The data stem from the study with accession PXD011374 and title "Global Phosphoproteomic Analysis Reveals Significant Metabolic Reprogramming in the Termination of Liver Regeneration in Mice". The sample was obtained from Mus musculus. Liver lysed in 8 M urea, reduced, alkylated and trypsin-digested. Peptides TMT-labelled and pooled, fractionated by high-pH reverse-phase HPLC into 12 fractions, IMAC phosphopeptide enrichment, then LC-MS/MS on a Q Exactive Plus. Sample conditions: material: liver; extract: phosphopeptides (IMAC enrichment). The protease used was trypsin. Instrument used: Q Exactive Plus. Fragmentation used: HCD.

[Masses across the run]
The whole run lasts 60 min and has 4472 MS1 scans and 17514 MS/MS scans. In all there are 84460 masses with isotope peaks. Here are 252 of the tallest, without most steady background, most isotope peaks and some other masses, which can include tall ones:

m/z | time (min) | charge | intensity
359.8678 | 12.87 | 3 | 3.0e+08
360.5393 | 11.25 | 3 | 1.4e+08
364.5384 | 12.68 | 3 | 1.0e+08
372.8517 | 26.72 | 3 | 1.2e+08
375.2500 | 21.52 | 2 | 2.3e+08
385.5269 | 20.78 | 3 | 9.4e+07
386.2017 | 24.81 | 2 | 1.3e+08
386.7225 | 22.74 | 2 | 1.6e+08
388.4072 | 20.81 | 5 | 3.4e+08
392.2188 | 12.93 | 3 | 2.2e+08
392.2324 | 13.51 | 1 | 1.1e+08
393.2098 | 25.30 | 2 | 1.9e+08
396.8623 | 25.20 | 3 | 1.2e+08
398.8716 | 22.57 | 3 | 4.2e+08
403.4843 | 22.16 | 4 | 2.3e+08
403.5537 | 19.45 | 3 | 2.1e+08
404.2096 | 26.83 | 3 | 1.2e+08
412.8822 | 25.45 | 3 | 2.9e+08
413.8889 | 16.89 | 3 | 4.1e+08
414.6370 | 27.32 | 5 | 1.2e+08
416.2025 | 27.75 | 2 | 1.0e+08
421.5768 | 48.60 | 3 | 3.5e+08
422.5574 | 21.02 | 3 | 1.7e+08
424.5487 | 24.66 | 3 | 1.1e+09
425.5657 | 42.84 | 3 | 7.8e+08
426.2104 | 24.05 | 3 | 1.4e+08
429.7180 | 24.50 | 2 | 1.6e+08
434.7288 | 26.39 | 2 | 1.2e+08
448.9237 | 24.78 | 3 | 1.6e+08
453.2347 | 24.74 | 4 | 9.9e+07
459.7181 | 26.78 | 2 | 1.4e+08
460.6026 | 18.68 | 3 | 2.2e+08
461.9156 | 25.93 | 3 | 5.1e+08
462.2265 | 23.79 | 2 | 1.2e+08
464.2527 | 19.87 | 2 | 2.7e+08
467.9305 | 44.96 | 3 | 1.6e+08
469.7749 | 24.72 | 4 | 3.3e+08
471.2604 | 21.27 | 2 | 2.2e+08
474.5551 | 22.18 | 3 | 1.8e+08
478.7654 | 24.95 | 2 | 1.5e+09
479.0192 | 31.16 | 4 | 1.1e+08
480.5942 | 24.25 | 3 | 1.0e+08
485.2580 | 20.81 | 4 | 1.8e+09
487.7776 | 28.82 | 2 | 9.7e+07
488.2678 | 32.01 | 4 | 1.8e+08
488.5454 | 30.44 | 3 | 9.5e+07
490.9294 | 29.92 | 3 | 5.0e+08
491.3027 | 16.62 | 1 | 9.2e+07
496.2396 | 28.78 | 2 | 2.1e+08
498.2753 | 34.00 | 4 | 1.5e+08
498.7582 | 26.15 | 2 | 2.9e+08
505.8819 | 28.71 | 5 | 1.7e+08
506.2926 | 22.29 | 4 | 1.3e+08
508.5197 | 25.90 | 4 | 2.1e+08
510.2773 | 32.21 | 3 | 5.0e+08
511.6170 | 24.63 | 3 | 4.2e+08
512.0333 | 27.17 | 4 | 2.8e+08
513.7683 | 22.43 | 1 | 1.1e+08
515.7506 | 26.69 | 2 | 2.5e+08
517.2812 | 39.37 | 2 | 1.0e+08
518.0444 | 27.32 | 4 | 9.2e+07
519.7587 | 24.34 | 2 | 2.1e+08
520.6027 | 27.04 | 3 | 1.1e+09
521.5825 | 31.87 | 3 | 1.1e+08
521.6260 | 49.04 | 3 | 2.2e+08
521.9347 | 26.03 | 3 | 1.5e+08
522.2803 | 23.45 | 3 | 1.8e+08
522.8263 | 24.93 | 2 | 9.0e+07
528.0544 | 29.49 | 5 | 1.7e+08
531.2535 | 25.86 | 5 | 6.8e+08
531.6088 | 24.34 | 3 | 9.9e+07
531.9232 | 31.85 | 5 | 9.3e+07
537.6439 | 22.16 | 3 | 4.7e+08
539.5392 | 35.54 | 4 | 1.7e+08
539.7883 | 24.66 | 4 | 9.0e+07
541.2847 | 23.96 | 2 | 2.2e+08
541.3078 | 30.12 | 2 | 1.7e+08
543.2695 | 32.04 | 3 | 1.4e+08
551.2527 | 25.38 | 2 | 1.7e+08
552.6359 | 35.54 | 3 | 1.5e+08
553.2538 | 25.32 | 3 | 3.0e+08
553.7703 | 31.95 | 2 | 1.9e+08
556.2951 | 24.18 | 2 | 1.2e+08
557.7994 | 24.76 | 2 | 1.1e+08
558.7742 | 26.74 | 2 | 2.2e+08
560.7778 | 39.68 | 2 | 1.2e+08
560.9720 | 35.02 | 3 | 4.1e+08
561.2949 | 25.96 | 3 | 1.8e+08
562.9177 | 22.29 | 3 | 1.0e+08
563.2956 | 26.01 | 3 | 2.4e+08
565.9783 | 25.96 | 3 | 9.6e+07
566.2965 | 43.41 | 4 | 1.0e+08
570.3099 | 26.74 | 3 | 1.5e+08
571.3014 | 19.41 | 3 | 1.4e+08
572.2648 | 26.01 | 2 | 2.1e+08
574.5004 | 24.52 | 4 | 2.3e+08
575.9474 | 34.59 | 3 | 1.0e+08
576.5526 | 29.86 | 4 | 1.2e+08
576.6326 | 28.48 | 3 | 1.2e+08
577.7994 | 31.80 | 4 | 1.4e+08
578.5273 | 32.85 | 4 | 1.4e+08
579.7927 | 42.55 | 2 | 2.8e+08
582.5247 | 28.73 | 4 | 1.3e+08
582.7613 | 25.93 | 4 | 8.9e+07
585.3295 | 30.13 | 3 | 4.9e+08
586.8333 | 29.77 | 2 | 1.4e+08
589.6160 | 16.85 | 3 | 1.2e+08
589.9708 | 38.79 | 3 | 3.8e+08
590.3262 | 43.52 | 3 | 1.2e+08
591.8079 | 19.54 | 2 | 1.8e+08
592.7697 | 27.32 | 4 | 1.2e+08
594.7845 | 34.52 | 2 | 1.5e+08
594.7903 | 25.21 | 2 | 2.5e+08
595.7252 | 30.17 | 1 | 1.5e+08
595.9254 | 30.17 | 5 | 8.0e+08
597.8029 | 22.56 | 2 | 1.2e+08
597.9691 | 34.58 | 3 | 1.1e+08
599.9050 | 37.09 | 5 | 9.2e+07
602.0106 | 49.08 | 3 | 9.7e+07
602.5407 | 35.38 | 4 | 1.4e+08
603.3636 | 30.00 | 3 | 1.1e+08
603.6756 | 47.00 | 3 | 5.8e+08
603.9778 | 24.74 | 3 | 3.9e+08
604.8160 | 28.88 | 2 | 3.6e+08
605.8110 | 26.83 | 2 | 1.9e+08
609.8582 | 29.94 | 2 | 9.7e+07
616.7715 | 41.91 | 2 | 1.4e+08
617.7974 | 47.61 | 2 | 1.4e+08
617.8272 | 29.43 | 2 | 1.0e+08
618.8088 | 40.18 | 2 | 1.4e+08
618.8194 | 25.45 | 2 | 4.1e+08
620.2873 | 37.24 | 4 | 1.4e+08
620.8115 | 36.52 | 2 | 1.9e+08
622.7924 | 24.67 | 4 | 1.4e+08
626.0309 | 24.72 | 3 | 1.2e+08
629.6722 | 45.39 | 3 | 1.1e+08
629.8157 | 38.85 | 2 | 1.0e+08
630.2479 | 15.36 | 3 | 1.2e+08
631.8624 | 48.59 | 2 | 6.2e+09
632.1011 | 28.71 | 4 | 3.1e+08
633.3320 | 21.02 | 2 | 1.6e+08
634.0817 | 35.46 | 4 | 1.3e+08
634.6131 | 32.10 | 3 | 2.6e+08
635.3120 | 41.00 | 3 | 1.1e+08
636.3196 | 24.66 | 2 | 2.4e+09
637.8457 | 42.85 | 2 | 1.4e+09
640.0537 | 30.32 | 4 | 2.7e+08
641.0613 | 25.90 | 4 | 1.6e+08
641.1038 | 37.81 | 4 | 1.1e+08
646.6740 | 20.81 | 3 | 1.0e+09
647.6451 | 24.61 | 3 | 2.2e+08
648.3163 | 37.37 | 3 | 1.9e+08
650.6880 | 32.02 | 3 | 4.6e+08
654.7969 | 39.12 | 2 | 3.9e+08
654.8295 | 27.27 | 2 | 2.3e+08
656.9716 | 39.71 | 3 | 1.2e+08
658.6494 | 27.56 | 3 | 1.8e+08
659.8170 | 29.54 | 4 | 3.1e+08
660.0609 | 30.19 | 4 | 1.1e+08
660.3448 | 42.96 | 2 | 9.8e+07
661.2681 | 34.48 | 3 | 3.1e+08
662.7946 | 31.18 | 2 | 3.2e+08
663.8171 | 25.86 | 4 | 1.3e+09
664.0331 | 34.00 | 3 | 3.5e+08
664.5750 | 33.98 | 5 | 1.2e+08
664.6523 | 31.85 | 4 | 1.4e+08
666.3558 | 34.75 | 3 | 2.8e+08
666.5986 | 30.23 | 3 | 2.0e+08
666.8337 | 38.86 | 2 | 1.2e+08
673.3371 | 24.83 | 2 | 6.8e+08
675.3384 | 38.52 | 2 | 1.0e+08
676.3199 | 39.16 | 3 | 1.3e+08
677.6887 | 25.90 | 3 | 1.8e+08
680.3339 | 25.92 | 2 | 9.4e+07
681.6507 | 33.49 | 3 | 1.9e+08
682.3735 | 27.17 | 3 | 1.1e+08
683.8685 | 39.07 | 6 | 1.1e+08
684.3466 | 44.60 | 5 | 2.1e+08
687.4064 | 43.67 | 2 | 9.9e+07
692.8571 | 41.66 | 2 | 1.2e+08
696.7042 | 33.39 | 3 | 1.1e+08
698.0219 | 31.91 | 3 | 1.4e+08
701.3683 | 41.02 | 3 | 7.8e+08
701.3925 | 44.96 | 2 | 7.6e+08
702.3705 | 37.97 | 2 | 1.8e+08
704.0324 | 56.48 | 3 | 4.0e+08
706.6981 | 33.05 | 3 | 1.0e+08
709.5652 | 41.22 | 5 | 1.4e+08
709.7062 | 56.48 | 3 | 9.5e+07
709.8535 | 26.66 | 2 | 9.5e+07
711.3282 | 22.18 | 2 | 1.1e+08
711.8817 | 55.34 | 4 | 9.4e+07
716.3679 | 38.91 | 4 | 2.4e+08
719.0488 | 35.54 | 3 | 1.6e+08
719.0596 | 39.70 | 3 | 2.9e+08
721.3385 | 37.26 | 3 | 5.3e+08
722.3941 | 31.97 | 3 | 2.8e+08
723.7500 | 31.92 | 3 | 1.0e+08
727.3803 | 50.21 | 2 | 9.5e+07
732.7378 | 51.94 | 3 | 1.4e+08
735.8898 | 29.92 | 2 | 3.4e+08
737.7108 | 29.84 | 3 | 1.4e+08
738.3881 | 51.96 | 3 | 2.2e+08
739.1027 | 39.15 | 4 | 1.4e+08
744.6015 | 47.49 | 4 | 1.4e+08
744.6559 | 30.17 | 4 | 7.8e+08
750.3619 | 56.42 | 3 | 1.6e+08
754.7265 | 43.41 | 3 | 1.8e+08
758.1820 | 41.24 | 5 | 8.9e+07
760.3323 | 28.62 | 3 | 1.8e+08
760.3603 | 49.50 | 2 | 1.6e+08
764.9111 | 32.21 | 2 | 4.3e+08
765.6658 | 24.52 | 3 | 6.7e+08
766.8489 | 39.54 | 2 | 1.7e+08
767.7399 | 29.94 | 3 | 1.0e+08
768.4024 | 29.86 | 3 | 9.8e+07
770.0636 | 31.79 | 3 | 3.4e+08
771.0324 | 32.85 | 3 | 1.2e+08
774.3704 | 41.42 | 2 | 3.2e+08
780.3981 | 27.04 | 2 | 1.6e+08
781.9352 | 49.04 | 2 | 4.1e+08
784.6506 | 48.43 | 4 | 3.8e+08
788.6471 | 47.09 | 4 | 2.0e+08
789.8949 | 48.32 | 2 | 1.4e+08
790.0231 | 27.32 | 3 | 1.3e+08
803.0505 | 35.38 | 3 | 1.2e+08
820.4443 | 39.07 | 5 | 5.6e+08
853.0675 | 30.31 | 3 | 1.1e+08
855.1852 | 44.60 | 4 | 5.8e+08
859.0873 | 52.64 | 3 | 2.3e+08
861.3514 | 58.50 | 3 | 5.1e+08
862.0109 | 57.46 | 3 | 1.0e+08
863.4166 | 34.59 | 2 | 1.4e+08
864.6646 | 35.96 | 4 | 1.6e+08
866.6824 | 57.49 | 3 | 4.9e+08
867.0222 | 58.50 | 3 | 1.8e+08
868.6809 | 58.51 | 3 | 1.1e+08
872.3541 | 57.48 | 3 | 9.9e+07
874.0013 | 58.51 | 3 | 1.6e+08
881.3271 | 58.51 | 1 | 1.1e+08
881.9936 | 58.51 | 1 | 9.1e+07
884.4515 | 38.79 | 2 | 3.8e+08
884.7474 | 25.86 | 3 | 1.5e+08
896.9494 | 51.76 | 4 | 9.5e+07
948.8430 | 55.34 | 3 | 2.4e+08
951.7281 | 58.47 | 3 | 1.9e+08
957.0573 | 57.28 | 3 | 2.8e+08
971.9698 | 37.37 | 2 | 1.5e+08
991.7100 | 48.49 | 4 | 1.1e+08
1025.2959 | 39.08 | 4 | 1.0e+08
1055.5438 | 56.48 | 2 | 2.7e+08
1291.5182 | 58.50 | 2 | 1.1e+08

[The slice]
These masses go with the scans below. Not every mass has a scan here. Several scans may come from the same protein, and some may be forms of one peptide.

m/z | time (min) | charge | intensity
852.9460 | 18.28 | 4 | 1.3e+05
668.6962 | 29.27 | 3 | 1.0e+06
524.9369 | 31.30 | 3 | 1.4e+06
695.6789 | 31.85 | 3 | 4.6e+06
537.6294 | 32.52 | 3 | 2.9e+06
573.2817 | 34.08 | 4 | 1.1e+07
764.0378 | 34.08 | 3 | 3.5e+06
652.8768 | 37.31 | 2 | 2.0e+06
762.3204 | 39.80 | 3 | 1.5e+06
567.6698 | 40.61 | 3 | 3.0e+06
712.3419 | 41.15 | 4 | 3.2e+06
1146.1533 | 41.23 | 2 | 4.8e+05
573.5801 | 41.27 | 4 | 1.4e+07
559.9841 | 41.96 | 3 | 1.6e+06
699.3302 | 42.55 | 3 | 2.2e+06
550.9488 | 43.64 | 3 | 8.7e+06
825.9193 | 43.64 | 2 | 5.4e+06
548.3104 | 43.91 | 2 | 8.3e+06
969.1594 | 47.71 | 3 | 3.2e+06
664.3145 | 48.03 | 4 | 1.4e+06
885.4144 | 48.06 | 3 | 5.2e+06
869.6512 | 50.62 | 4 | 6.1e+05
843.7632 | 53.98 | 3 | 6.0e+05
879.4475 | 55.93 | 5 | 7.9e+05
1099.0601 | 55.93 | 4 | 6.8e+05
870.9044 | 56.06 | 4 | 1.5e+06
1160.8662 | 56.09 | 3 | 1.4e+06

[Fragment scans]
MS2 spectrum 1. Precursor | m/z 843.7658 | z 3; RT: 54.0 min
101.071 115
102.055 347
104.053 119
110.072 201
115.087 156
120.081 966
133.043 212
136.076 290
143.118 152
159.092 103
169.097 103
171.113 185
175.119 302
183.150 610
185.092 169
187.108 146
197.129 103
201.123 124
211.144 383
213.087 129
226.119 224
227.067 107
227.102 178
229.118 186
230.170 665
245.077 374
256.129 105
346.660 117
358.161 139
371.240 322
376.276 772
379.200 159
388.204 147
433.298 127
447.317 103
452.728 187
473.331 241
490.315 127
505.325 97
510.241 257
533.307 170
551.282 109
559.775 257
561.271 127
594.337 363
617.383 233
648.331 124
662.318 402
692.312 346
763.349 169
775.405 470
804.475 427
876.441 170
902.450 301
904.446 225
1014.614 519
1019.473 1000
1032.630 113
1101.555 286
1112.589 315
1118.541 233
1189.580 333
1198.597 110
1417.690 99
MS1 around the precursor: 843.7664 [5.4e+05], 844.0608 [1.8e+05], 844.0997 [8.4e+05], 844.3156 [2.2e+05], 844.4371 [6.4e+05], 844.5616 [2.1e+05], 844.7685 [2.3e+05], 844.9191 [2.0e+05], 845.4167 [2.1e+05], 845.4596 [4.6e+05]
Likeliest peptide: [TMT6plex]-DSETIEDVAVEPLPLPGS[Phospho]PVR (high, 99%)
From: 40S small subunit processome assembly factor 1 (Fsaf1, Q8CIL4)
Matched peaks: y1 = 175.119 | y3 = 371.240 | y6 = 692.312 | y6++ = 346.660 | y8 = 902.450 | y10 = 1112.589 | b3 = 561.271 | b4 = 662.318 | b5 = 775.405 | b6 = 904.446 | b7 = 1019.473 | b8 = 1118.541 | b9 = 1189.580 | b11 = 1417.690 | y6-H3PO4 = 594.337 | y8-H3PO4 = 804.475 | y10-H3PO4 = 1014.614 | internal IED = 358.161 | imm. E = 102.055 | intact tag = 230.170

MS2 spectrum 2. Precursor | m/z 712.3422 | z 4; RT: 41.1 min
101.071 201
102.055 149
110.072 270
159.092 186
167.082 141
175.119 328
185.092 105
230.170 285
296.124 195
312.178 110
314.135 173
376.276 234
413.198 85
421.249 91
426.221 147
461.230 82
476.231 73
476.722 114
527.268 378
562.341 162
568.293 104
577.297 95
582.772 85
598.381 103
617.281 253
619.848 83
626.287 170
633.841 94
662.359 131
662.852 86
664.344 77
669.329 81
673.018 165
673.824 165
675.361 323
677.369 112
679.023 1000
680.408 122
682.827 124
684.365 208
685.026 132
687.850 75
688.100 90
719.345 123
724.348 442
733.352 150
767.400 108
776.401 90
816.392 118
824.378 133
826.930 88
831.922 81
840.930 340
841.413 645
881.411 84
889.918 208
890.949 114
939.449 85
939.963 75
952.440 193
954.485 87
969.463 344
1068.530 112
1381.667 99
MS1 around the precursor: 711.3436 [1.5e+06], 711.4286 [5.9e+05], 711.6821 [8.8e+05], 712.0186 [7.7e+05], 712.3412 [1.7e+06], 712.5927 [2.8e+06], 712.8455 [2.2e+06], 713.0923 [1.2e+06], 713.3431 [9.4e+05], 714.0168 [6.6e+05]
Likeliest peptide: [TMT6plex]-RRPS[Phospho]DENSITPSEVQQWTNHR (fairly high, 95%)
From: Liprin-beta-1 (Ppfibp1, Q8C8U0)
Matched peaks: y1 = 175.119 | y2 = 312.178 | y3 = 426.221 | y4 = 527.268 | y6 = 841.413 | y7 = 969.463 | y8 = 1068.530 | y11 = 1381.667 | b5++ = 461.230 | b7++ = 582.772 | b8++ = 626.287 | b9++ = 682.827 | b10++ = 733.352 | b13++ = 889.918 | b14++ = 939.449 | b15+++ = 669.329 | y6-NH3 = 824.378 | y7-NH3 = 952.440 | y7-H2O++ = 476.231 | y7-NH3++ = 476.722 | b8-H3PO4++ = 577.297 | b8-H2O++ = 617.281 | b9-H3PO4++ = 633.841 | b9-H2O++ = 673.824 | b10-H3PO4++ = 684.365 | b10-H2O++ = 724.348 | b12-H3PO4++ = 776.401 | b12-H2O++ = 816.392 | b13-H3PO4++ = 840.930 | b13-NH3++ = 881.411 | b15-H3PO4++ = 954.485 | precursor-H3PO4++++ = 687.850 | internal PS-H2O = 167.082 | internal PS = 185.092 | internal PSE-H2O = 296.124 | internal PSE = 314.135 | imm. Q = 101.071 | imm. E = 102.055 | imm. H = 110.072 | imm. W = 159.092 | intact tag = 230.170 | precursor-H3PO4++++ 13C = 688.100

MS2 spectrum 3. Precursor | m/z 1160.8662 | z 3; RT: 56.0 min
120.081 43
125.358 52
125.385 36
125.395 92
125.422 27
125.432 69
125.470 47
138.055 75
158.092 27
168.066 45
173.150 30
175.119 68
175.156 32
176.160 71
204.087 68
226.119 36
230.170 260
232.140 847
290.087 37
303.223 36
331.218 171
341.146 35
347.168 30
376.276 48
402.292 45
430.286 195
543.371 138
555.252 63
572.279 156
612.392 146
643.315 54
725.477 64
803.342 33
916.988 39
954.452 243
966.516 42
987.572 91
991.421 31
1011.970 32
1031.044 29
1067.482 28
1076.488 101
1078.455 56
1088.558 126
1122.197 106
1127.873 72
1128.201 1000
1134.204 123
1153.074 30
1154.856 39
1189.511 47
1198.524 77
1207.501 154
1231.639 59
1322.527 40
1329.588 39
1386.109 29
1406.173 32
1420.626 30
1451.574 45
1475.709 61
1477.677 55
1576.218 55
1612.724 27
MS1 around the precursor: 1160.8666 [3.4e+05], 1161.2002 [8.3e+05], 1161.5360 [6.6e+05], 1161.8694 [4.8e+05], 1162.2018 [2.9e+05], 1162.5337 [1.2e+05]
Likeliest peptide: [TMT6plex]-TVLS[Phospho]LFDEDEDK[TMT6plex]VEDESSTC[Carbamidomethyl]APQDGR (high, 99%)
From: WASH complex subunit 2 (Washc2, Q6PGL7)
Matched peaks: y1 = 175.119 | y2 = 232.140 | y3 = 347.168 | y5 = 572.279 | y6 = 643.315 | y7 = 803.342 | y9 = 991.421 | y10 = 1078.455 | y11 = 1207.501 | y12 = 1322.527 | y13 = 1451.574 | y15++ = 954.452 | y16++ = 1011.970 | y17++ = 1076.488 | y19++ = 1198.524 | y22++ = 1386.109 | b1 = 331.218 | b2 = 430.286 | b3 = 543.371 | y1-NH3 = 158.092 | y5-NH3 = 555.252 | y17-H2O++ = 1067.482 | y23-H3PO4++ = 1420.626 | b4-H3PO4 = 612.392 | b5-H3PO4 = 725.477 | b7-H3PO4 = 987.572 | b9-H3PO4 = 1231.639 | b11-H3PO4 = 1475.709 | b12-H3PO4++ = 916.988 | b13-H3PO4++ = 966.516 | b14-H3PO4++ = 1031.044 | b15-H3PO4++ = 1088.558 | b16-H3PO4++ = 1153.074 | b21-H3PO4++ = 1406.173 | a1 = 303.223 | a2 = 402.292 | precursor-H3PO4+++ = 1128.201 | precursor-H2O+++ = 1154.856 | internal PQ = 226.119 | internal PQD = 341.146 | imm. F = 120.081 | intact tag = 230.170

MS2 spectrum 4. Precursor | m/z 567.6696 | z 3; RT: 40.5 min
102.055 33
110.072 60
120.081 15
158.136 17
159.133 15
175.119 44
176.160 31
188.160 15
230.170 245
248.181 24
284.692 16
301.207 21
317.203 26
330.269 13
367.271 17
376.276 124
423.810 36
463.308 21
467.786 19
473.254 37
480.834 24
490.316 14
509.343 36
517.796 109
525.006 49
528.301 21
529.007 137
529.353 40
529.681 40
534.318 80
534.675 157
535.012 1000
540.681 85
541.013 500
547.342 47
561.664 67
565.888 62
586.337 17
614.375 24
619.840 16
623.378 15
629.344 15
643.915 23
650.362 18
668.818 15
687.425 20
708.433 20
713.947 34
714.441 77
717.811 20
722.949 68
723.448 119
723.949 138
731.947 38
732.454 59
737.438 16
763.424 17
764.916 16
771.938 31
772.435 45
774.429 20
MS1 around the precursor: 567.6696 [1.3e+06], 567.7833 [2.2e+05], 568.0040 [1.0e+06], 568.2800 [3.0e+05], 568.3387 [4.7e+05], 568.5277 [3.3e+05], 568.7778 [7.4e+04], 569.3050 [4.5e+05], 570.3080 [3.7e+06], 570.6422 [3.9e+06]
Likeliest peptide: [TMT6plex]-SSS[Phospho]LGNLK[TMT6plex]K[TMT6plex] (low, 55%) / [TMT6plex]-SS[Phospho]SLGNLK[TMT6plex]K[TMT6plex] (low, 45%)
From: Liprin-beta-1 (Ppfibp1, Q8C8U0)
Matched peaks, assuming the first: y1 = 376.276 | y2++ = 367.271 | y3++ = 423.810 | y4++ = 480.834 | y5++ = 509.343 | y6++ = 565.888 | b1 = 317.203 | y8-H3PO4++ = 643.915 | b3-H3PO4 = 473.254 | b4-H3PO4 = 586.337 | b8-H3PO4++ = 614.375 | precursor-H3PO4+++ = 535.012 | precursor-H2O+++ = 561.664 | intact tag = 230.170

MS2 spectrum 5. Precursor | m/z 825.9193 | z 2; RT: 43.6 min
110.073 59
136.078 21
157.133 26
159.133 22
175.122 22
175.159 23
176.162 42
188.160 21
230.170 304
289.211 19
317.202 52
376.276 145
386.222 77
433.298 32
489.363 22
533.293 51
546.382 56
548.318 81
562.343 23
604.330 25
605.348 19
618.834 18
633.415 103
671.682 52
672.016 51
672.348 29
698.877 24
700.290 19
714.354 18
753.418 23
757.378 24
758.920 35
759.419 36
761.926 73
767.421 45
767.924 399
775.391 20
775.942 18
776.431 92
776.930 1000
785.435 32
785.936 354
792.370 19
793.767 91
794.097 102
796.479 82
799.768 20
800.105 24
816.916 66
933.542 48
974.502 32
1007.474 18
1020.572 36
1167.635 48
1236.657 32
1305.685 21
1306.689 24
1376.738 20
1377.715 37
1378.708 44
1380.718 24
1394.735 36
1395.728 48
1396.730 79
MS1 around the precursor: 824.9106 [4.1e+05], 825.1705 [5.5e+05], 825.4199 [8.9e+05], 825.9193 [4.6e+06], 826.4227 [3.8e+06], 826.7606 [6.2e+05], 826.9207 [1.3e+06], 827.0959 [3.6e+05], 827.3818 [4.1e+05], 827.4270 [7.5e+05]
Likeliest peptide: [TMT6plex]-SS[Phospho]FSHYSGLK[TMT6plex] (high, 99%)
From: SERPINE1 mRNA-binding protein 1 (Serbp1, Q9CY58)
Matched peaks: y1 = 376.276 | y2 = 489.363 | y3 = 546.382 | y4 = 633.415 | y5 = 796.479 | y6 = 933.542 | y7 = 1020.572 | y8 = 1167.635 | b1 = 317.202 | y9-H3PO4 = 1236.657 | y9-H3PO4++ = 618.834 | b2-H3PO4 = 386.222 | b3-H3PO4 = 533.293 | b4-H2O = 700.290 | b5-H3PO4 = 757.378 | b7-H3PO4 = 1007.474 | a1 = 289.211 | precursor-H3PO4++ = 776.930 | precursor-H2O++ = 816.916 | imm. H = 110.073 | imm. Y = 136.078 | intact tag = 230.170

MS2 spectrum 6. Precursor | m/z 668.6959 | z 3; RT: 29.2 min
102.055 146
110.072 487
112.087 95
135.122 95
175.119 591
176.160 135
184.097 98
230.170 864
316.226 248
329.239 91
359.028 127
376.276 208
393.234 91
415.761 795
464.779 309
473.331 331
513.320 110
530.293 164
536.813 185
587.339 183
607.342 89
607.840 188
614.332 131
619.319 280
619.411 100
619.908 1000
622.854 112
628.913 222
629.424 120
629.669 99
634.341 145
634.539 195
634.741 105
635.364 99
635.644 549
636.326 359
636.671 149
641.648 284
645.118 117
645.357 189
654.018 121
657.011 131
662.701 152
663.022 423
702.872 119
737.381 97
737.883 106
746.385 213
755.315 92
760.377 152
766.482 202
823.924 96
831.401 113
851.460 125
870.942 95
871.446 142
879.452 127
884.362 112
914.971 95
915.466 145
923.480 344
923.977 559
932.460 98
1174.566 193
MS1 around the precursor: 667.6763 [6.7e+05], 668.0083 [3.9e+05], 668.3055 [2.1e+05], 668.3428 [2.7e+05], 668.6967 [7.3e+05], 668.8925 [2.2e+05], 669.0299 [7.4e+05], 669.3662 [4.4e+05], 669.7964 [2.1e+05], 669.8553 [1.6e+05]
Likeliest peptide: [TMT6plex]-QK[TMT6plex]DQNTAC[Carbamidomethyl]SPLQR (high, 99%)
From: Dihydropyrimidine dehydrogenase [NADP(+)] (Dpyd, Q8CHR6)
Matched peaks: y1 = 175.119 | y4 = 513.320 | y6 = 760.377 | y7 = 831.401 | y8 = 932.460 | y10 = 1174.566 | y12++ = 823.924 | b3++ = 415.761 | b5++ = 536.813 | b6++ = 587.339 | b7++ = 622.854 | b8++ = 702.872 | b9++ = 746.385 | b11++ = 851.460 | b7-NH3++ = 614.332 | b9-H2O++ = 737.381 | b9-NH3++ = 737.883 | precursor-H2O+++ = 662.701 | precursor-NH3+++ = 663.022 | imm. R-NH3 = 112.087 | intact tag = 230.170

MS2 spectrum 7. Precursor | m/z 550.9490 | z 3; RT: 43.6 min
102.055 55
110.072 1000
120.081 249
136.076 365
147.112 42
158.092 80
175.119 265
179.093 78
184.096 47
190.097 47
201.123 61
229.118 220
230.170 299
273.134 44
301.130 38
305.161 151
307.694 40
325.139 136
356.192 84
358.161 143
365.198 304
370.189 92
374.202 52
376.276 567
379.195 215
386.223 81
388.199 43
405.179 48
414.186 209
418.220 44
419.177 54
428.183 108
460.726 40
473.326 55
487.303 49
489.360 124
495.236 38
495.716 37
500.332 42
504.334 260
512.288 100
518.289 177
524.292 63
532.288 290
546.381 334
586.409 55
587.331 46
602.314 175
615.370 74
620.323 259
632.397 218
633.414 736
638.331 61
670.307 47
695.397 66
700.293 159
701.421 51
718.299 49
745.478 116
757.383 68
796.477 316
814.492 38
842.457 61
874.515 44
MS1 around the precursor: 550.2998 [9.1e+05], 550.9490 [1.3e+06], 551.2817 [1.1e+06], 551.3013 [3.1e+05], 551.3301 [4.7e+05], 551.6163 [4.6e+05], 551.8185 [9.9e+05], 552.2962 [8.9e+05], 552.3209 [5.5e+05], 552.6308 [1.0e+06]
The same neutral mass as scan 5, at another charge and at about the same time. A modification may sit on another residue here, which would move the fragments between the two sites. Shared peaks include scan 5's y1, y2, y3, y4 and y5.
Likeliest peptide: [TMT6plex]-S[Phospho]SFSHYSGLK[TMT6plex] (low, 60%) / [TMT6plex]-SS[Phospho]FSHYSGLK[TMT6plex] (very low, 30%)
From: SERPINE1 mRNA-binding protein 1 (Serbp1, Q9CY58)
Matched peaks, assuming the first: y1 = 376.276 | y2 = 489.360 | y3 = 546.381 | y4 = 633.414 | y5 = 796.477 | b4 = 718.299 | b5++ = 428.183 | b2-H3PO4 = 386.223 | b4-H3PO4 = 620.323 | b4-H2O = 700.293 | b5-H3PO4 = 757.383 | b5-H3PO4++ = 379.195 | b5-H2O++ = 419.177 | b6-H3PO4++ = 460.726 | precursor-H3PO4+++ = 518.289 | internal HY-CO = 273.134 | internal HY = 301.130 | imm. H = 110.072 | imm. F = 120.081 | imm. Y = 136.076 | intact tag = 230.170

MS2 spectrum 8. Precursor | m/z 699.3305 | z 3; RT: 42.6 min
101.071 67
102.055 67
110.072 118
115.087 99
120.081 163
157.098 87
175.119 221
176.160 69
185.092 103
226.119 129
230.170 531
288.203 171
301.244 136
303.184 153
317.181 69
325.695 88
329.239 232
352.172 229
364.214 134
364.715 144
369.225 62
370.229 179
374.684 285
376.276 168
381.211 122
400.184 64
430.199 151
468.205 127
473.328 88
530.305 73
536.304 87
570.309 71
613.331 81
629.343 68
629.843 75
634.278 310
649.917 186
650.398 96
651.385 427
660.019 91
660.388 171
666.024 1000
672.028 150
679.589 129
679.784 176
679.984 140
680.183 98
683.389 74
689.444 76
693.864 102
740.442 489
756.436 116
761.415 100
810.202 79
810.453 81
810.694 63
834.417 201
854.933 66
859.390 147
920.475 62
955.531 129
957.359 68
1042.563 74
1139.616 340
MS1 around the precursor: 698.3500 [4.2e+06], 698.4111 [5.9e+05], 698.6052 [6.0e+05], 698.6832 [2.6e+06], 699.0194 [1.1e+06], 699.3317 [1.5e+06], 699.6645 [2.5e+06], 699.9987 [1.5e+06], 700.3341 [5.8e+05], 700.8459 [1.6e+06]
Likeliest peptide: [TMT6plex]-AS[Phospho]PS[Phospho]PQPSSQPLQINR (high, 99%)
From: Echinoderm microtubule-associated protein-like 4 (Eml4, Q3UMY5)
Matched peaks: y1 = 175.119 | y4 = 530.305 | y6 = 740.442 | y8 = 955.531 | y9 = 1042.563 | y10 = 1139.616 | y10++ = 570.309 | b2 = 468.205 | b6 = 957.359 | b2-H3PO4 = 370.229 | b4-H3PO4 = 634.278 | b6-H3PO4 = 859.390 | internal QPSS = 400.184 | imm. Q = 101.071 | intact tag = 230.170

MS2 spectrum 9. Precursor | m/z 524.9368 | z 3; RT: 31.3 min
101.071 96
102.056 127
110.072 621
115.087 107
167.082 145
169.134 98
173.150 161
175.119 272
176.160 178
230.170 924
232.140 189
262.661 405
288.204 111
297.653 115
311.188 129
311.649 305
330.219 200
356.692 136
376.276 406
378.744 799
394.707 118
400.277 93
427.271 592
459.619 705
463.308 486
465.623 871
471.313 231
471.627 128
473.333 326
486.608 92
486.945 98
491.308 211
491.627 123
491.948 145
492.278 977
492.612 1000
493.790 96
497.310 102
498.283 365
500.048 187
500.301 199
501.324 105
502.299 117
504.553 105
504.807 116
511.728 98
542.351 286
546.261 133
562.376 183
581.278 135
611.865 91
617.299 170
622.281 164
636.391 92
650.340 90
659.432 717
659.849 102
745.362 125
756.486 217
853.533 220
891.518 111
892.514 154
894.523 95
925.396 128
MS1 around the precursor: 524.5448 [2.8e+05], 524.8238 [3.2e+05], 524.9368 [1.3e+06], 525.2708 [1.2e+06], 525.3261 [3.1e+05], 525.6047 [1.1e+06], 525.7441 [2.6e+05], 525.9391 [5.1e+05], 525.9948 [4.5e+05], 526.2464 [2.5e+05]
Likeliest peptide: [TMT6plex]-S[Phospho]RS[Phospho]PPPVSK[TMT6plex] (high, 99%)
From: Serine/arginine-rich splicing factor 2 (Srsf2, Q62093)
Matched peaks: y1 = 376.276 | y2 = 463.308 | y3 = 562.376 | y4 = 659.432 | y4++ = 330.219 | y5 = 756.486 | y5++ = 378.744 | y6 = 853.533 | y6++ = 427.271 | b3-H3PO4++ = 311.649 | precursor-H3PO4+++ = 492.278 | intact tag = 230.170 | precursor-H3PO4+++ 13C = 492.612

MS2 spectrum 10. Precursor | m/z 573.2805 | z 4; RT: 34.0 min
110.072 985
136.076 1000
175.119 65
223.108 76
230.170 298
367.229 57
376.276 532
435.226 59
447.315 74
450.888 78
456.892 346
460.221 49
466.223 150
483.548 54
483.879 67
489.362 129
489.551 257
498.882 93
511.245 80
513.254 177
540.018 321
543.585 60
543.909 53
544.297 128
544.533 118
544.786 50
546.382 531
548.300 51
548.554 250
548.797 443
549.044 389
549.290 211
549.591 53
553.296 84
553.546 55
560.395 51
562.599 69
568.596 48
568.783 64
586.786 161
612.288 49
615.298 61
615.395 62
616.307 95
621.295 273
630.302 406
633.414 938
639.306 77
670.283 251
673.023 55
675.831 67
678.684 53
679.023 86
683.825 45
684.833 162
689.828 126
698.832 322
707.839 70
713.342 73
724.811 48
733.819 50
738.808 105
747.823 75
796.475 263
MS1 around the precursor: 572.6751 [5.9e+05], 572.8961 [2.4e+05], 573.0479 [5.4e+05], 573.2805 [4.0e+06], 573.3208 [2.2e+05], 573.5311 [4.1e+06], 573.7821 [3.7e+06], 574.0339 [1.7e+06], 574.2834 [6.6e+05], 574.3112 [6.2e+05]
Against scan 5, the neutral mass is about 639.27 Da heavier. Shared peaks include that scan's y1, y2, y3, y4 and y5.
Likeliest peptide: [TMT6plex]-HSGSDRSS[Phospho]FSHYSGLK[TMT6plex] (medium, 70%) / [TMT6plex]-HSGSDRS[Phospho]SFSHYSGLK[TMT6plex] (very low, 30%)
From: SERPINE1 mRNA-binding protein 1 (Serbp1, Q9CY58)
Matched peaks, assuming the first: y1 = 376.276 | y2 = 489.362 | y3 = 546.382 | y4 = 633.414 | y5 = 796.475 | b1 = 367.229 | b5 = 713.342 | b6++ = 435.226 | b11++ = 747.823 | b11+++ = 498.882 | b8-H3PO4++ = 513.254 | b9-H3PO4++ = 586.786 | b10-H3PO4++ = 630.302 | b10-H2O++ = 670.283 | b11-H3PO4++ = 698.832 | b11-H2O++ = 738.808 | precursor-H2O++++ = 568.783 | imm. H = 110.072 | imm. Y = 136.076 | intact tag = 230.170

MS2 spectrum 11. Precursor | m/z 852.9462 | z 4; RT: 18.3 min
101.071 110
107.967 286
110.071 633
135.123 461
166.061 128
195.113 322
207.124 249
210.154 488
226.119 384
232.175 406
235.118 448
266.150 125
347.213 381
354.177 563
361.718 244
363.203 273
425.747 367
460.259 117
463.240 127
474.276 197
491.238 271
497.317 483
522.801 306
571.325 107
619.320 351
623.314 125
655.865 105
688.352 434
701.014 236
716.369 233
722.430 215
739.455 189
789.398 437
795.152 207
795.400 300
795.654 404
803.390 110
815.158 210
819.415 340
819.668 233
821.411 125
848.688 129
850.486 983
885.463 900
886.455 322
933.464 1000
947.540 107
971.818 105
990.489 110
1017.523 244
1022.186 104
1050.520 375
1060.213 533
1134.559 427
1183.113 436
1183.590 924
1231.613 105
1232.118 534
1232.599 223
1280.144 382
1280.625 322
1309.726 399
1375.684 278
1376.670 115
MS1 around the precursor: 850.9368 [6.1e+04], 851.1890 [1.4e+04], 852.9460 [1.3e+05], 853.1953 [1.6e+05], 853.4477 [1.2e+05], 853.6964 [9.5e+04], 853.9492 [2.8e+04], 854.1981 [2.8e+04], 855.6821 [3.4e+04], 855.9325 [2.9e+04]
Likeliest peptide: [TMT6plex]-WEDILSDDVNVARGVASLFAGRSVAC[Carbamidomethyl]VDR via the M+2 peak (very low, 15%) / [TMT6plex]-SGWQWAGGSPFRYLNWLPGSPSSEPGK[TMT6plex] via the M+2 peak (very low, 10%)
Matched peaks, assuming the first: y3++ = 195.113 | y11++ = 619.320 | y27++++ = 716.369 | y15-H2O++ = 795.400

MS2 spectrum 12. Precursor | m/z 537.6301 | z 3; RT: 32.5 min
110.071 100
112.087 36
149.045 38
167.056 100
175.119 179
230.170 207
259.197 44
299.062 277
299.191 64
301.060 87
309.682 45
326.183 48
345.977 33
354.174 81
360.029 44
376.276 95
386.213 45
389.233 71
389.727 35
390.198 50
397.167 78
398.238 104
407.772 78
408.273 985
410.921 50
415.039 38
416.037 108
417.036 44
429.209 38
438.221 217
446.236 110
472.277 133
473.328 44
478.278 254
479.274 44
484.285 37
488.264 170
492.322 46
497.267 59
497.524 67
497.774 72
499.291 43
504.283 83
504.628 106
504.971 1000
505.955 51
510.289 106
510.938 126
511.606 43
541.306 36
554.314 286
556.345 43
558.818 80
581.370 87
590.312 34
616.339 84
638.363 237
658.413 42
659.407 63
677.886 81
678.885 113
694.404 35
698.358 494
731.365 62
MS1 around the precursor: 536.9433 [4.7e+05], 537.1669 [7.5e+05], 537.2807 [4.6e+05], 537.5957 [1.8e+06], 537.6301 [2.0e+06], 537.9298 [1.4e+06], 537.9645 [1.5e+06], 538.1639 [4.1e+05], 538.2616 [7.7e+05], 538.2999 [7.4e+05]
Likeliest peptide: [TMT6plex]-K[TMT6plex]LDPAQSAS[Phospho]R (low, 45%) / [TMT6plex]-K[TMT6plex]LDPAQS[Phospho]ASR (low, 40%)
From: Spectrin alpha chain, non-erythrocytic 1 (Sptan1, P16546)
Matched peaks, assuming the first: y1 = 175.119 | b3++ = 408.273 | b5++ = 492.322 | b6++ = 556.345 | y7-H3PO4 = 698.358 | precursor-H3PO4+++ = 504.971 | imm. R-NH3 = 112.087 | intact tag = 230.170

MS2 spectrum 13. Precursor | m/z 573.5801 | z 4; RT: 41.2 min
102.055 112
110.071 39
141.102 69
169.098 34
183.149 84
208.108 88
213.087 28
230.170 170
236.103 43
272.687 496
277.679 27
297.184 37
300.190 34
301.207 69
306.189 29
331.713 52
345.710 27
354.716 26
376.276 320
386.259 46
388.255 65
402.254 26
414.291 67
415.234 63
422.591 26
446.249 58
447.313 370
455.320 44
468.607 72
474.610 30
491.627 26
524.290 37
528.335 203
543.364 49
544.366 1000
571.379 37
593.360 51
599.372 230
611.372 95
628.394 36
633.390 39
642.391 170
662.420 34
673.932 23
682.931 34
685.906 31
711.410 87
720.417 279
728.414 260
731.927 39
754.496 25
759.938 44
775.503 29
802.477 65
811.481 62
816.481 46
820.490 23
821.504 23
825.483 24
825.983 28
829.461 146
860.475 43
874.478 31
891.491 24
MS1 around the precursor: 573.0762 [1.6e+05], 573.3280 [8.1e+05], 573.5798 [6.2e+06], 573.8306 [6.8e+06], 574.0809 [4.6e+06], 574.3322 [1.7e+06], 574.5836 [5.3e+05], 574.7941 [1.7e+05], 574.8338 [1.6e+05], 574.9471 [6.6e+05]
Likeliest peptide: [TMT6plex]-ALNAETPK[TMT6plex]SS[Phospho]PLPAK[TMT6plex] (fairly high, 95%)
From: 7SK snRNA methylphosphate capping enzyme (Mepce, Q8K3A9)
Matched peaks: y1 = 376.276 | y2 = 447.313 | y3 = 544.366 | y3++ = 272.687 | y5 = 754.496 | y9++ = 731.927 | b1 = 301.207 | b2 = 414.291 | b3 = 528.335 | b4 = 599.372 | b5 = 728.414 | b6 = 829.461 | b8++ = 642.391 | b9++ = 685.906 | b12++ = 874.478 | y9-H3PO4++ = 682.931 | b8-H2O++ = 633.390 | b10-H3PO4++ = 720.417 | b12-H3PO4++ = 825.483 | a4 = 571.379 | internal PA-CO = 141.102 | internal PA = 169.098 | internal PK[TMT6plex] = 455.320 | imm. E = 102.055 | intact tag = 230.170 | b12-H3PO4++ 13C = 825.983

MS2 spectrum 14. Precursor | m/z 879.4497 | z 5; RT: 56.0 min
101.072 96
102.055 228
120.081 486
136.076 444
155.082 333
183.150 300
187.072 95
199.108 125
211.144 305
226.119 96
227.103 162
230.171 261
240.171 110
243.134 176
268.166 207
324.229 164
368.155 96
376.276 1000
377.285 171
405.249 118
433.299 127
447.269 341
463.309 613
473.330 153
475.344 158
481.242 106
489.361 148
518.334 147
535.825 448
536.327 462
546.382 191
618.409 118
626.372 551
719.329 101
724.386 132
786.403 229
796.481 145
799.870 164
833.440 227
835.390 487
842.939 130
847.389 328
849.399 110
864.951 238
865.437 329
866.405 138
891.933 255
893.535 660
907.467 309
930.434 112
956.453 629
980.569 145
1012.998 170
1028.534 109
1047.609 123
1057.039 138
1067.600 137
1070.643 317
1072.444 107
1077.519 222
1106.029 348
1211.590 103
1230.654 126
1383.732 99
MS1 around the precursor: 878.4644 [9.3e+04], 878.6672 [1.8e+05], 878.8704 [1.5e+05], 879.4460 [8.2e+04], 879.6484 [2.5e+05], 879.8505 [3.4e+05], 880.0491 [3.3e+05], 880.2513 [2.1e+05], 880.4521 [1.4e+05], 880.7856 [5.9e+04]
Likeliest peptide: [TMT6plex]-K[TMT6plex]LDDQS[Phospho]EDEALELEGPLIMPGSGSIYSSPGLYSK[TMT6plex] (fairly high, 90%)
From: Fermitin family homolog 2 (Fermt2, Q8CIB5)
Matched peaks: y1 = 376.276 | y2 = 463.309 | y3 = 626.372 | y5 = 796.481 | y6 = 893.535 | y6++ = 447.269 | y7 = 980.569 | y8 = 1067.600 | y9 = 1230.654 | y15++ = 864.951 | b9++ = 799.870 | b10++ = 835.390 | b11++ = 891.933 | b12++ = 956.453 | b13++ = 1012.998 | b14++ = 1077.519 | b15++ = 1106.029 | b10-H3PO4++ = 786.403 | b11-H3PO4++ = 842.939 | b12-H3PO4++ = 907.467 | b14-H3PO4++ = 1028.534 | b15-H3PO4++ = 1057.039 | internal GP = 155.082 | internal PL-CO = 183.150 | internal EG = 187.072 | internal PL = 211.144 | internal LE = 243.134 | internal GPL = 268.166 | internal PLI = 324.229 | imm. Q = 101.072 | imm. E = 102.055 | imm. Y = 136.076 | intact tag = 230.171

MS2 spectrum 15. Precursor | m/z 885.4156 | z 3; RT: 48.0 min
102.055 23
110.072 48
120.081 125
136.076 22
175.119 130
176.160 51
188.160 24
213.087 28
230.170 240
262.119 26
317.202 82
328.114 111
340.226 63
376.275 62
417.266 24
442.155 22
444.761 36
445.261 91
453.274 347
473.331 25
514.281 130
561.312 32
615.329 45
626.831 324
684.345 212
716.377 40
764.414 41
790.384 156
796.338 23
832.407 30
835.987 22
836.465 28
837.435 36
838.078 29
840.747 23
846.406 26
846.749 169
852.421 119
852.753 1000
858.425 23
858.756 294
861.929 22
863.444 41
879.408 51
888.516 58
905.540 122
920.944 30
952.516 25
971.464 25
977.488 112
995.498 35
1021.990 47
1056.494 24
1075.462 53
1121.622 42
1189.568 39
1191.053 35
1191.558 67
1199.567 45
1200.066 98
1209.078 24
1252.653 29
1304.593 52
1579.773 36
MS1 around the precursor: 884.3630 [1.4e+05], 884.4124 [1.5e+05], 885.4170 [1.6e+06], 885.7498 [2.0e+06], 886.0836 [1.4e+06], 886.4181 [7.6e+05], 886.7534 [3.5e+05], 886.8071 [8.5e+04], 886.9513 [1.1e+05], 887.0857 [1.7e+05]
Likeliest peptide: [TMT6plex]-SQS[Phospho]TTFNPDDMSEPEFK[TMT6plex]R (high, 98%)
From: Liprin-beta-1 (Ppfibp1, Q8C8U0)
Matched peaks: y1 = 175.119 | y3++ = 340.226 | y5 = 905.540 | y5++ = 453.274 | y7 = 1121.622 | y7++ = 561.312 | y8 = 1252.653 | y8++ = 626.831 | y9++ = 684.345 | y11 = 1579.773 | y11++ = 790.384 | y13++ = 920.944 | y14++ = 971.464 | y15++ = 1021.990 | b1 = 317.202 | b2 = 445.261 | b7 = 1075.462 | y5-NH3 = 888.516 | y5-NH3++ = 444.761 | y16-H3PO4++ = 1056.494 | b3-H3PO4 = 514.281 | b4-H3PO4 = 615.329 | b5-H3PO4 = 716.377 | b5-H2O = 796.338 | b6-H3PO4 = 863.444 | b7-H3PO4 = 977.488 | b9-H3PO4 = 1189.568 | b10-H3PO4 = 1304.593 | a2 = 417.266 | precursor-H3PO4+++ = 852.753 | precursor-H2O+++ = 879.408 | internal PD = 213.087 | internal FN = 262.119 | internal PDD = 328.114 | internal NPDD = 442.155 | imm. E = 102.055 | imm. F = 120.081 | intact tag = 230.170

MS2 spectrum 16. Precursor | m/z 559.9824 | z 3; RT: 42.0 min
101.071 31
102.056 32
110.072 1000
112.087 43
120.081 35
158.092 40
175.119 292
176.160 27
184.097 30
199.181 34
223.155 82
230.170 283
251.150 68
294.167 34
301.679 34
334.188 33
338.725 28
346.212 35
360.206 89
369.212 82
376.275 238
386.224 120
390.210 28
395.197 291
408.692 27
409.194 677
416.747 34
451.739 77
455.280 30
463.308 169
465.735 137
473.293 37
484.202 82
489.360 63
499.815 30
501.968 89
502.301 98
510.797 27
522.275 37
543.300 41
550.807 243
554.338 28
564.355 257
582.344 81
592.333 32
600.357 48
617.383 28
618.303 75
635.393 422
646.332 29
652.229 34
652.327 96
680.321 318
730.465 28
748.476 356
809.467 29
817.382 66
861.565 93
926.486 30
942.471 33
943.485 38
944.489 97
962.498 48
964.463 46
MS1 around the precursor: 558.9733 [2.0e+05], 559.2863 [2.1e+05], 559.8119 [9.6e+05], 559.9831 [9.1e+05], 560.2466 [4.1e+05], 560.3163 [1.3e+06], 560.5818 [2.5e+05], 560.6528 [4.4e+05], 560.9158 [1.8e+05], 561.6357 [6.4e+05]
Likeliest peptide: [TMT6plex]-SS[Phospho]PVHIIATSK[TMT6plex] (medium, 65%) / [TMT6plex]-S[Phospho]SPVHIIATSK[TMT6plex] (very low, 35%)
From: HMG box-containing protein 1 (Hbp1, Q8R316)
Matched peaks, assuming the first: y1 = 376.275 | y2 = 463.308 | y3 = 564.355 | y4 = 635.393 | y5 = 748.476 | y6 = 861.565 | y7++ = 499.815 | b2 = 484.202 | b4 = 680.321 | b5 = 817.382 | b5++ = 409.194 | b6++ = 465.735 | b7++ = 522.275 | y2-H2O++ = 223.155 | y4-H2O = 617.383 | y5-H2O = 730.465 | b2-H3PO4 = 386.224 | b4-H3PO4 = 582.344 | b5-H3PO4++ = 360.206 | b6-H3PO4++ = 416.747 | b7-H3PO4++ = 473.293 | a4 = 652.327 | internal HI = 251.150 | internal PVH = 334.188 | imm. H = 110.072 | intact tag = 230.170

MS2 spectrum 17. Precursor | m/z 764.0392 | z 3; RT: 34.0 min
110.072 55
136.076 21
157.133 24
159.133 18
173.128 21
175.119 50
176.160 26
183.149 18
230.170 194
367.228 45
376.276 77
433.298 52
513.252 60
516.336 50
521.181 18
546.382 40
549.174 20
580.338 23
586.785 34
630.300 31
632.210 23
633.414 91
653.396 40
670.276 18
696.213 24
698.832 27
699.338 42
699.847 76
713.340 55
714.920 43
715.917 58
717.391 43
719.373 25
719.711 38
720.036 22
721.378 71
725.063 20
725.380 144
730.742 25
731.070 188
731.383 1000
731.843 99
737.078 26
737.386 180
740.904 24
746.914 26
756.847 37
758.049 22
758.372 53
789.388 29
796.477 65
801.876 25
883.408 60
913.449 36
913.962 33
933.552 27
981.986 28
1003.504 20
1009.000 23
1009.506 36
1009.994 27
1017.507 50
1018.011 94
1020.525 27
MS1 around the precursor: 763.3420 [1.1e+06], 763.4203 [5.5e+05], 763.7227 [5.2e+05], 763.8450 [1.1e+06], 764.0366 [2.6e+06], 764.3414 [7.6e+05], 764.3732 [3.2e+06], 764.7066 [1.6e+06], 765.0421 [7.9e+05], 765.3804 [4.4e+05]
Relative to scan 5, the neutral mass is about 639.27 Da heavier. Recurring here: that scan's y1, y3, y4 and y5.
Likeliest peptide: [TMT6plex]-HSGSDRSS[Phospho]FSHYSGLK[TMT6plex] (low, 50%) / [TMT6plex]-HSGSDRS[Phospho]SFSHYSGLK[TMT6plex] (low, 45%)
From: SERPINE1 mRNA-binding protein 1 (Serbp1, Q9CY58)
Matched peaks, assuming the first: y1 = 376.276 | y3 = 546.382 | y4 = 633.414 | y5 = 796.477 | y11++ = 789.388 | b1 = 367.228 | b5 = 713.340 | y15-H3PO4++ = 913.449 | b8-H3PO4++ = 513.252 | b9-H3PO4++ = 586.785 | b10-H3PO4++ = 630.300 | b11-H3PO4++ = 698.832 | precursor-H3PO4+++ = 731.383 | imm. H = 110.072 | imm. Y = 136.076 | intact tag = 230.170 | b11-H3PO4++ 13C = 699.338

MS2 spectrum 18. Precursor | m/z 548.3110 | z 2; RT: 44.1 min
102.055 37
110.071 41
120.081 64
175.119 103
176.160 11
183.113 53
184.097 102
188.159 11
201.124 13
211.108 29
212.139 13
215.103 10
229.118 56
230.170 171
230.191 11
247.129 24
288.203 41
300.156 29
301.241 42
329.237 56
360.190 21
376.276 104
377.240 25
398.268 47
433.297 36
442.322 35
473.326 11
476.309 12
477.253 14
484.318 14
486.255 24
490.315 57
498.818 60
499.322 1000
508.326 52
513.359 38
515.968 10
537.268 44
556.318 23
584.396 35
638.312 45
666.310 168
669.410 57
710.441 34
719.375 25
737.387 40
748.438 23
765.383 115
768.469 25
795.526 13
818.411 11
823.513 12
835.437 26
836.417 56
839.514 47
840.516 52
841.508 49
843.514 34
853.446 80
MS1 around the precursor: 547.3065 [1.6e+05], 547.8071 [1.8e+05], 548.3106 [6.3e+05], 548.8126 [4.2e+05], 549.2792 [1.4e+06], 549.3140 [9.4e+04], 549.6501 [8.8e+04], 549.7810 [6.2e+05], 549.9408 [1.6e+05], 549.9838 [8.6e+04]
Likeliest peptide: [TMT6plex]-VLAAGS[Phospho]LR (medium, 80%)
From: Alanine--glyoxylate aminotransferase (Agxt, O35423), if the peptide is right
Matched peaks: y1 = 175.119 | y2 = 288.203 | b1 = 329.237 | b2 = 442.322 | b3 = 513.359 | b4 = 584.396 | y6-H3PO4 = 556.318 | y7-H3PO4 = 669.410 | b6-H3PO4 = 710.441 | a1 = 301.241 | precursor-H3PO4++ = 499.322 | intact tag = 230.170

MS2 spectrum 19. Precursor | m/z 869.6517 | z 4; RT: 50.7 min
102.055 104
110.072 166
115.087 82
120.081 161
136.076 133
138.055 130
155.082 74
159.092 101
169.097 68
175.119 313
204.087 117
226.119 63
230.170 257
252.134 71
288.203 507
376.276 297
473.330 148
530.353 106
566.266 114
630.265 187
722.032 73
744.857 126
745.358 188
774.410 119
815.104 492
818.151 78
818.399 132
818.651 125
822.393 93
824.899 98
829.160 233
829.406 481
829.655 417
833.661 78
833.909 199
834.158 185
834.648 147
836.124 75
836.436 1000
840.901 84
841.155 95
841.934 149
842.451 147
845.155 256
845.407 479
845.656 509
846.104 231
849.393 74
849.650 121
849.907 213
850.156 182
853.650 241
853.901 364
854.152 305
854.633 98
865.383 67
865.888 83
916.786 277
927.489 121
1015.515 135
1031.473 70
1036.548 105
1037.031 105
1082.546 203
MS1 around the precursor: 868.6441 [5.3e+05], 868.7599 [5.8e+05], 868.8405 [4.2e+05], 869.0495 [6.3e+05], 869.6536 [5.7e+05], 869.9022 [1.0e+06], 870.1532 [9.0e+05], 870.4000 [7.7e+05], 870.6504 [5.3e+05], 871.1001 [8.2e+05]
Likeliest peptide: [Acetyl]-M[Oxidation]NRTS[Phospho]PDSERPPASEPVWERPWSVEEIR (medium, 75%) / [Acetyl]-M[Oxidation]NRT[Phospho]SPDSERPPASEPVWERPWSVEEIR (very low, 10%)
From: WASH complex subunit 2 (Washc2, Q6PGL7)
Matched peaks, assuming the first: y1 = 175.119 | y2 = 288.203 | y8 = 1015.515 | y13++ = 841.934 | y18++ = 1082.546 | y18+++ = 722.032 | y23+++ = 916.786 | y27++++ = 822.393 | b5-H3PO4 = 630.265 | precursor-H3PO4++++ = 845.155 | precursor-CH4SO++++ = 853.650 | precursor-NH3++++ = 865.383 | imm. E = 102.055 | imm. W = 159.092 | precursor-H3PO4++++ 13C = 845.407 | precursor-H3PO4++++ 13C2 = 845.656 | precursor-CH4SO++++ 13C = 853.901 | precursor-CH4SO++++ 13C2 = 854.152

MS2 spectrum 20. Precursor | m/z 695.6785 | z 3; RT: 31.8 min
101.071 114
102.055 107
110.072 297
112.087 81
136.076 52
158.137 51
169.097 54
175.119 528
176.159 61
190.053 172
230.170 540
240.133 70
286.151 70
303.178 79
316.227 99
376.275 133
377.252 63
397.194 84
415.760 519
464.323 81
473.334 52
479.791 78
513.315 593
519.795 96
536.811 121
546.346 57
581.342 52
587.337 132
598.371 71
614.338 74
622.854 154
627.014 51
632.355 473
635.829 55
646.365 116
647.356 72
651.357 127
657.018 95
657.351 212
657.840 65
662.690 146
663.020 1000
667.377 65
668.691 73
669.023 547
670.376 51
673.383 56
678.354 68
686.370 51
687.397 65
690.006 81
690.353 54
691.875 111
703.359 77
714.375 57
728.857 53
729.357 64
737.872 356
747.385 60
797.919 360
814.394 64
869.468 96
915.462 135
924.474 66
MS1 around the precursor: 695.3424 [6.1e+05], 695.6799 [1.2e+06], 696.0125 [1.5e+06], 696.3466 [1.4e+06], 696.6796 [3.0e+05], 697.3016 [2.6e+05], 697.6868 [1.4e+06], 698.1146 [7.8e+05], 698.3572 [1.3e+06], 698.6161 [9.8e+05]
Likeliest peptide: [TMT6plex]-QK[TMT6plex]DQNTAC[Carbamidomethyl]S[Phospho]PLQR via the M+1 peak (high, 98%)
From: Dihydropyrimidine dehydrogenase [NADP(+)] (Dpyd, Q8CHR6)
Matched peaks: y1 = 175.119 | y2 = 303.178 | y4 = 513.315 | b3++ = 415.760 | b4++ = 479.791 | b5++ = 536.811 | b6++ = 587.337 | b7++ = 622.854 | y2-NH3 = 286.151 | b7-NH3++ = 614.338 | precursor-H3PO4+++ = 662.690 | imm. Q = 101.071 | imm. R-NH3 = 112.087 | intact tag = 230.170 | precursor-H3PO4+++ 13C = 663.020

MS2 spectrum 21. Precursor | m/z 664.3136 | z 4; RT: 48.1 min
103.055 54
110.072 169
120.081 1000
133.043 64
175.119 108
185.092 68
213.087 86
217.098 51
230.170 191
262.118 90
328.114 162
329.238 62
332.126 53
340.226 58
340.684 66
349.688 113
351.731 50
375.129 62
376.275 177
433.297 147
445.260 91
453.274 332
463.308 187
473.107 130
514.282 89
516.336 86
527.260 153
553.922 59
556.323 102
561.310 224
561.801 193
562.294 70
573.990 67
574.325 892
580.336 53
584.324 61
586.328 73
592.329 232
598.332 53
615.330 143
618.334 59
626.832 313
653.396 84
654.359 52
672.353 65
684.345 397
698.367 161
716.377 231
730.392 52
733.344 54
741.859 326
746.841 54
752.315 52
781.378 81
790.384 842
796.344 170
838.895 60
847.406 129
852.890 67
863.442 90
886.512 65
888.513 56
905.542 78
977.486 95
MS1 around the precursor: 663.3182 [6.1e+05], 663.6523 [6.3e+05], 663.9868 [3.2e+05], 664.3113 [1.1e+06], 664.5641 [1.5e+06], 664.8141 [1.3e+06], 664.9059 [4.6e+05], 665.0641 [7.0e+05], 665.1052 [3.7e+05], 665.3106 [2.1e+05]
The same neutral mass as scan 15, in a different charge state and at about the same time. Shared peaks include that scan's y1, y3++, y5, y5++, y7++, y8++, y9++ and y11++.
Likeliest peptide: [TMT6plex]-SQS[Phospho]TTFNPDDMSEPEFK[TMT6plex]R (medium, 80%) / [TMT6plex]-SQST[Phospho]TFNPDDMSEPEFK[TMT6plex]R (very low, 10%) / [TMT6plex]-S[Phospho]QSTTFNPDDMSEPEFK[TMT6plex]R (very low, 5%)
From: Liprin-beta-1 (Ppfibp1, Q8C8U0)
Matched peaks, assuming the first: y1 = 175.119 | y3++ = 340.226 | y5 = 905.542 | y5++ = 453.274 | y7++ = 561.310 | y8++ = 626.832 | y9++ = 684.345 | y10++ = 741.859 | y11++ = 790.384 | y11+++ = 527.260 | y12++ = 847.406 | b2 = 445.260 | y5-NH3 = 888.513 | y10-NH3++ = 733.344 | y11-H2O++ = 781.378 | y12-NH3++ = 838.895 | b3-H3PO4 = 514.282 | b4-H3PO4 = 615.330 | b5-H3PO4 = 716.377 | b5-H2O = 796.344 | b6-H3PO4 = 863.442 | b7-H3PO4 = 977.486 | internal PD-CO = 185.092 | internal PD = 213.087 | internal FN = 262.118 | internal PDD = 328.114 | imm. F = 120.081 | intact tag = 230.170

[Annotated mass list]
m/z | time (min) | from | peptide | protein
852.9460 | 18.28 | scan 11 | [TMT6plex]-WEDILSDDVNVARGVASLFAGRSVAC[Carbamidomethyl]VDR via the M+2 peak (only a guess) | -
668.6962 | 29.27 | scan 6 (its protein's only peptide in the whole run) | [TMT6plex]-QK[TMT6plex]DQNTAC[Carbamidomethyl]SPLQR | Dpyd (rests on one peptide)
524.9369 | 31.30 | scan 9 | [TMT6plex]-S[Phospho]RS[Phospho]PPPVSK[TMT6plex] | Srsf2
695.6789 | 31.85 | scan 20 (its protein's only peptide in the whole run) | [TMT6plex]-QK[TMT6plex]DQNTAC[Carbamidomethyl]S[Phospho]PLQR via the M+1 peak | Dpyd (rests on one peptide)
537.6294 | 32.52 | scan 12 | [TMT6plex]-K[TMT6plex]LDPAQSAS[Phospho]R (site uncertain) | Sptan1
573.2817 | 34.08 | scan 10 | [TMT6plex]-HSGSDRSS[Phospho]FSHYSGLK[TMT6plex] (site uncertain) | Serbp1
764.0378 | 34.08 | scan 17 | [TMT6plex]-HSGSDRSS[Phospho]FSHYSGLK[TMT6plex] (site uncertain) | Serbp1
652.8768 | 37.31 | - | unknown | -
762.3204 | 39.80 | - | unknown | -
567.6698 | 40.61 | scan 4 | [TMT6plex]-SSS[Phospho]LGNLK[TMT6plex]K[TMT6plex] (site uncertain) | Ppfibp1
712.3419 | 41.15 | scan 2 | [TMT6plex]-RRPS[Phospho]DENSITPSEVQQWTNHR | Ppfibp1
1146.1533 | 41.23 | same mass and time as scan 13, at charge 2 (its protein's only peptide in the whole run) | [TMT6plex]-ALNAETPK[TMT6plex]SS[Phospho]PLPAK[TMT6plex] | Mepce (rests on one peptide)
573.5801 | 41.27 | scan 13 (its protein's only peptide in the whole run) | [TMT6plex]-ALNAETPK[TMT6plex]SS[Phospho]PLPAK[TMT6plex] | Mepce (rests on one peptide)
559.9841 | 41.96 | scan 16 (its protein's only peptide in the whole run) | [TMT6plex]-SS[Phospho]PVHIIATSK[TMT6plex] (site uncertain) | Hbp1 (rests on one peptide)
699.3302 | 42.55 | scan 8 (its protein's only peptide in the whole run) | [TMT6plex]-AS[Phospho]PS[Phospho]PQPSSQPLQINR | Eml4 (rests on one peptide)
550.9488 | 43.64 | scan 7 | [TMT6plex]-S[Phospho]SFSHYSGLK[TMT6plex] (site uncertain) | Serbp1
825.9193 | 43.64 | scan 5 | [TMT6plex]-SS[Phospho]FSHYSGLK[TMT6plex] | Serbp1
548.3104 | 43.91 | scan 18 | [TMT6plex]-VLAAGS[Phospho]LR (uncertain) | Agxt, if the peptide is right
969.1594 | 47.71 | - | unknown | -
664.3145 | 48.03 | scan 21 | [TMT6plex]-SQS[Phospho]TTFNPDDMSEPEFK[TMT6plex]R (site uncertain) | Ppfibp1
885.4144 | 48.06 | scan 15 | [TMT6plex]-SQS[Phospho]TTFNPDDMSEPEFK[TMT6plex]R | Ppfibp1
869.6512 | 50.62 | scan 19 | [Acetyl]-M[Oxidation]NRTS[Phospho]PDSERPPASEPVWERPWSVEEIR (site uncertain) | Washc2
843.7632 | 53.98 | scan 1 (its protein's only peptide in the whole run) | [TMT6plex]-DSETIEDVAVEPLPLPGS[Phospho]PVR | Fsaf1 (rests on one peptide)
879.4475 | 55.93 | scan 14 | [TMT6plex]-K[TMT6plex]LDDQS[Phospho]EDEALELEGPLIMPGSGSIYSSPGLYSK[TMT6plex] | Fermt2
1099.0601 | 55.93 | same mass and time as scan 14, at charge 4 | [TMT6plex]-K[TMT6plex]LDDQS[Phospho]EDEALELEGPLIMPGSGSIYSSPGLYSK[TMT6plex] | Fermt2
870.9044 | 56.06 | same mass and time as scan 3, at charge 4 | [TMT6plex]-TVLS[Phospho]LFDEDEDK[TMT6plex]VEDESSTC[Carbamidomethyl]APQDGR | Washc2
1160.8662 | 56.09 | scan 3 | [TMT6plex]-TVLS[Phospho]LFDEDEDK[TMT6plex]VEDESSTC[Carbamidomethyl]APQDGR | Washc2

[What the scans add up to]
- Scans 2, 4, 15 and 21: 3 peptides of Liprin-beta-1 (Ppfibp1, Q8C8U0). These scans cover residues 433-441, 558-575 and 750-770 of its 969 residues.
- Scans 3 and 19: 2 peptides of WASH complex subunit 2 (Washc2, Q6PGL7). These scans cover residues 1-28 and 795-820 of its 1334 residues.
- Scans 5, 7, 10 and 17: 2 peptides of SERPINE1 mRNA-binding protein 1 (Serbp1, Q9CY58). These scans cover residues 196-211 of its 407 residues.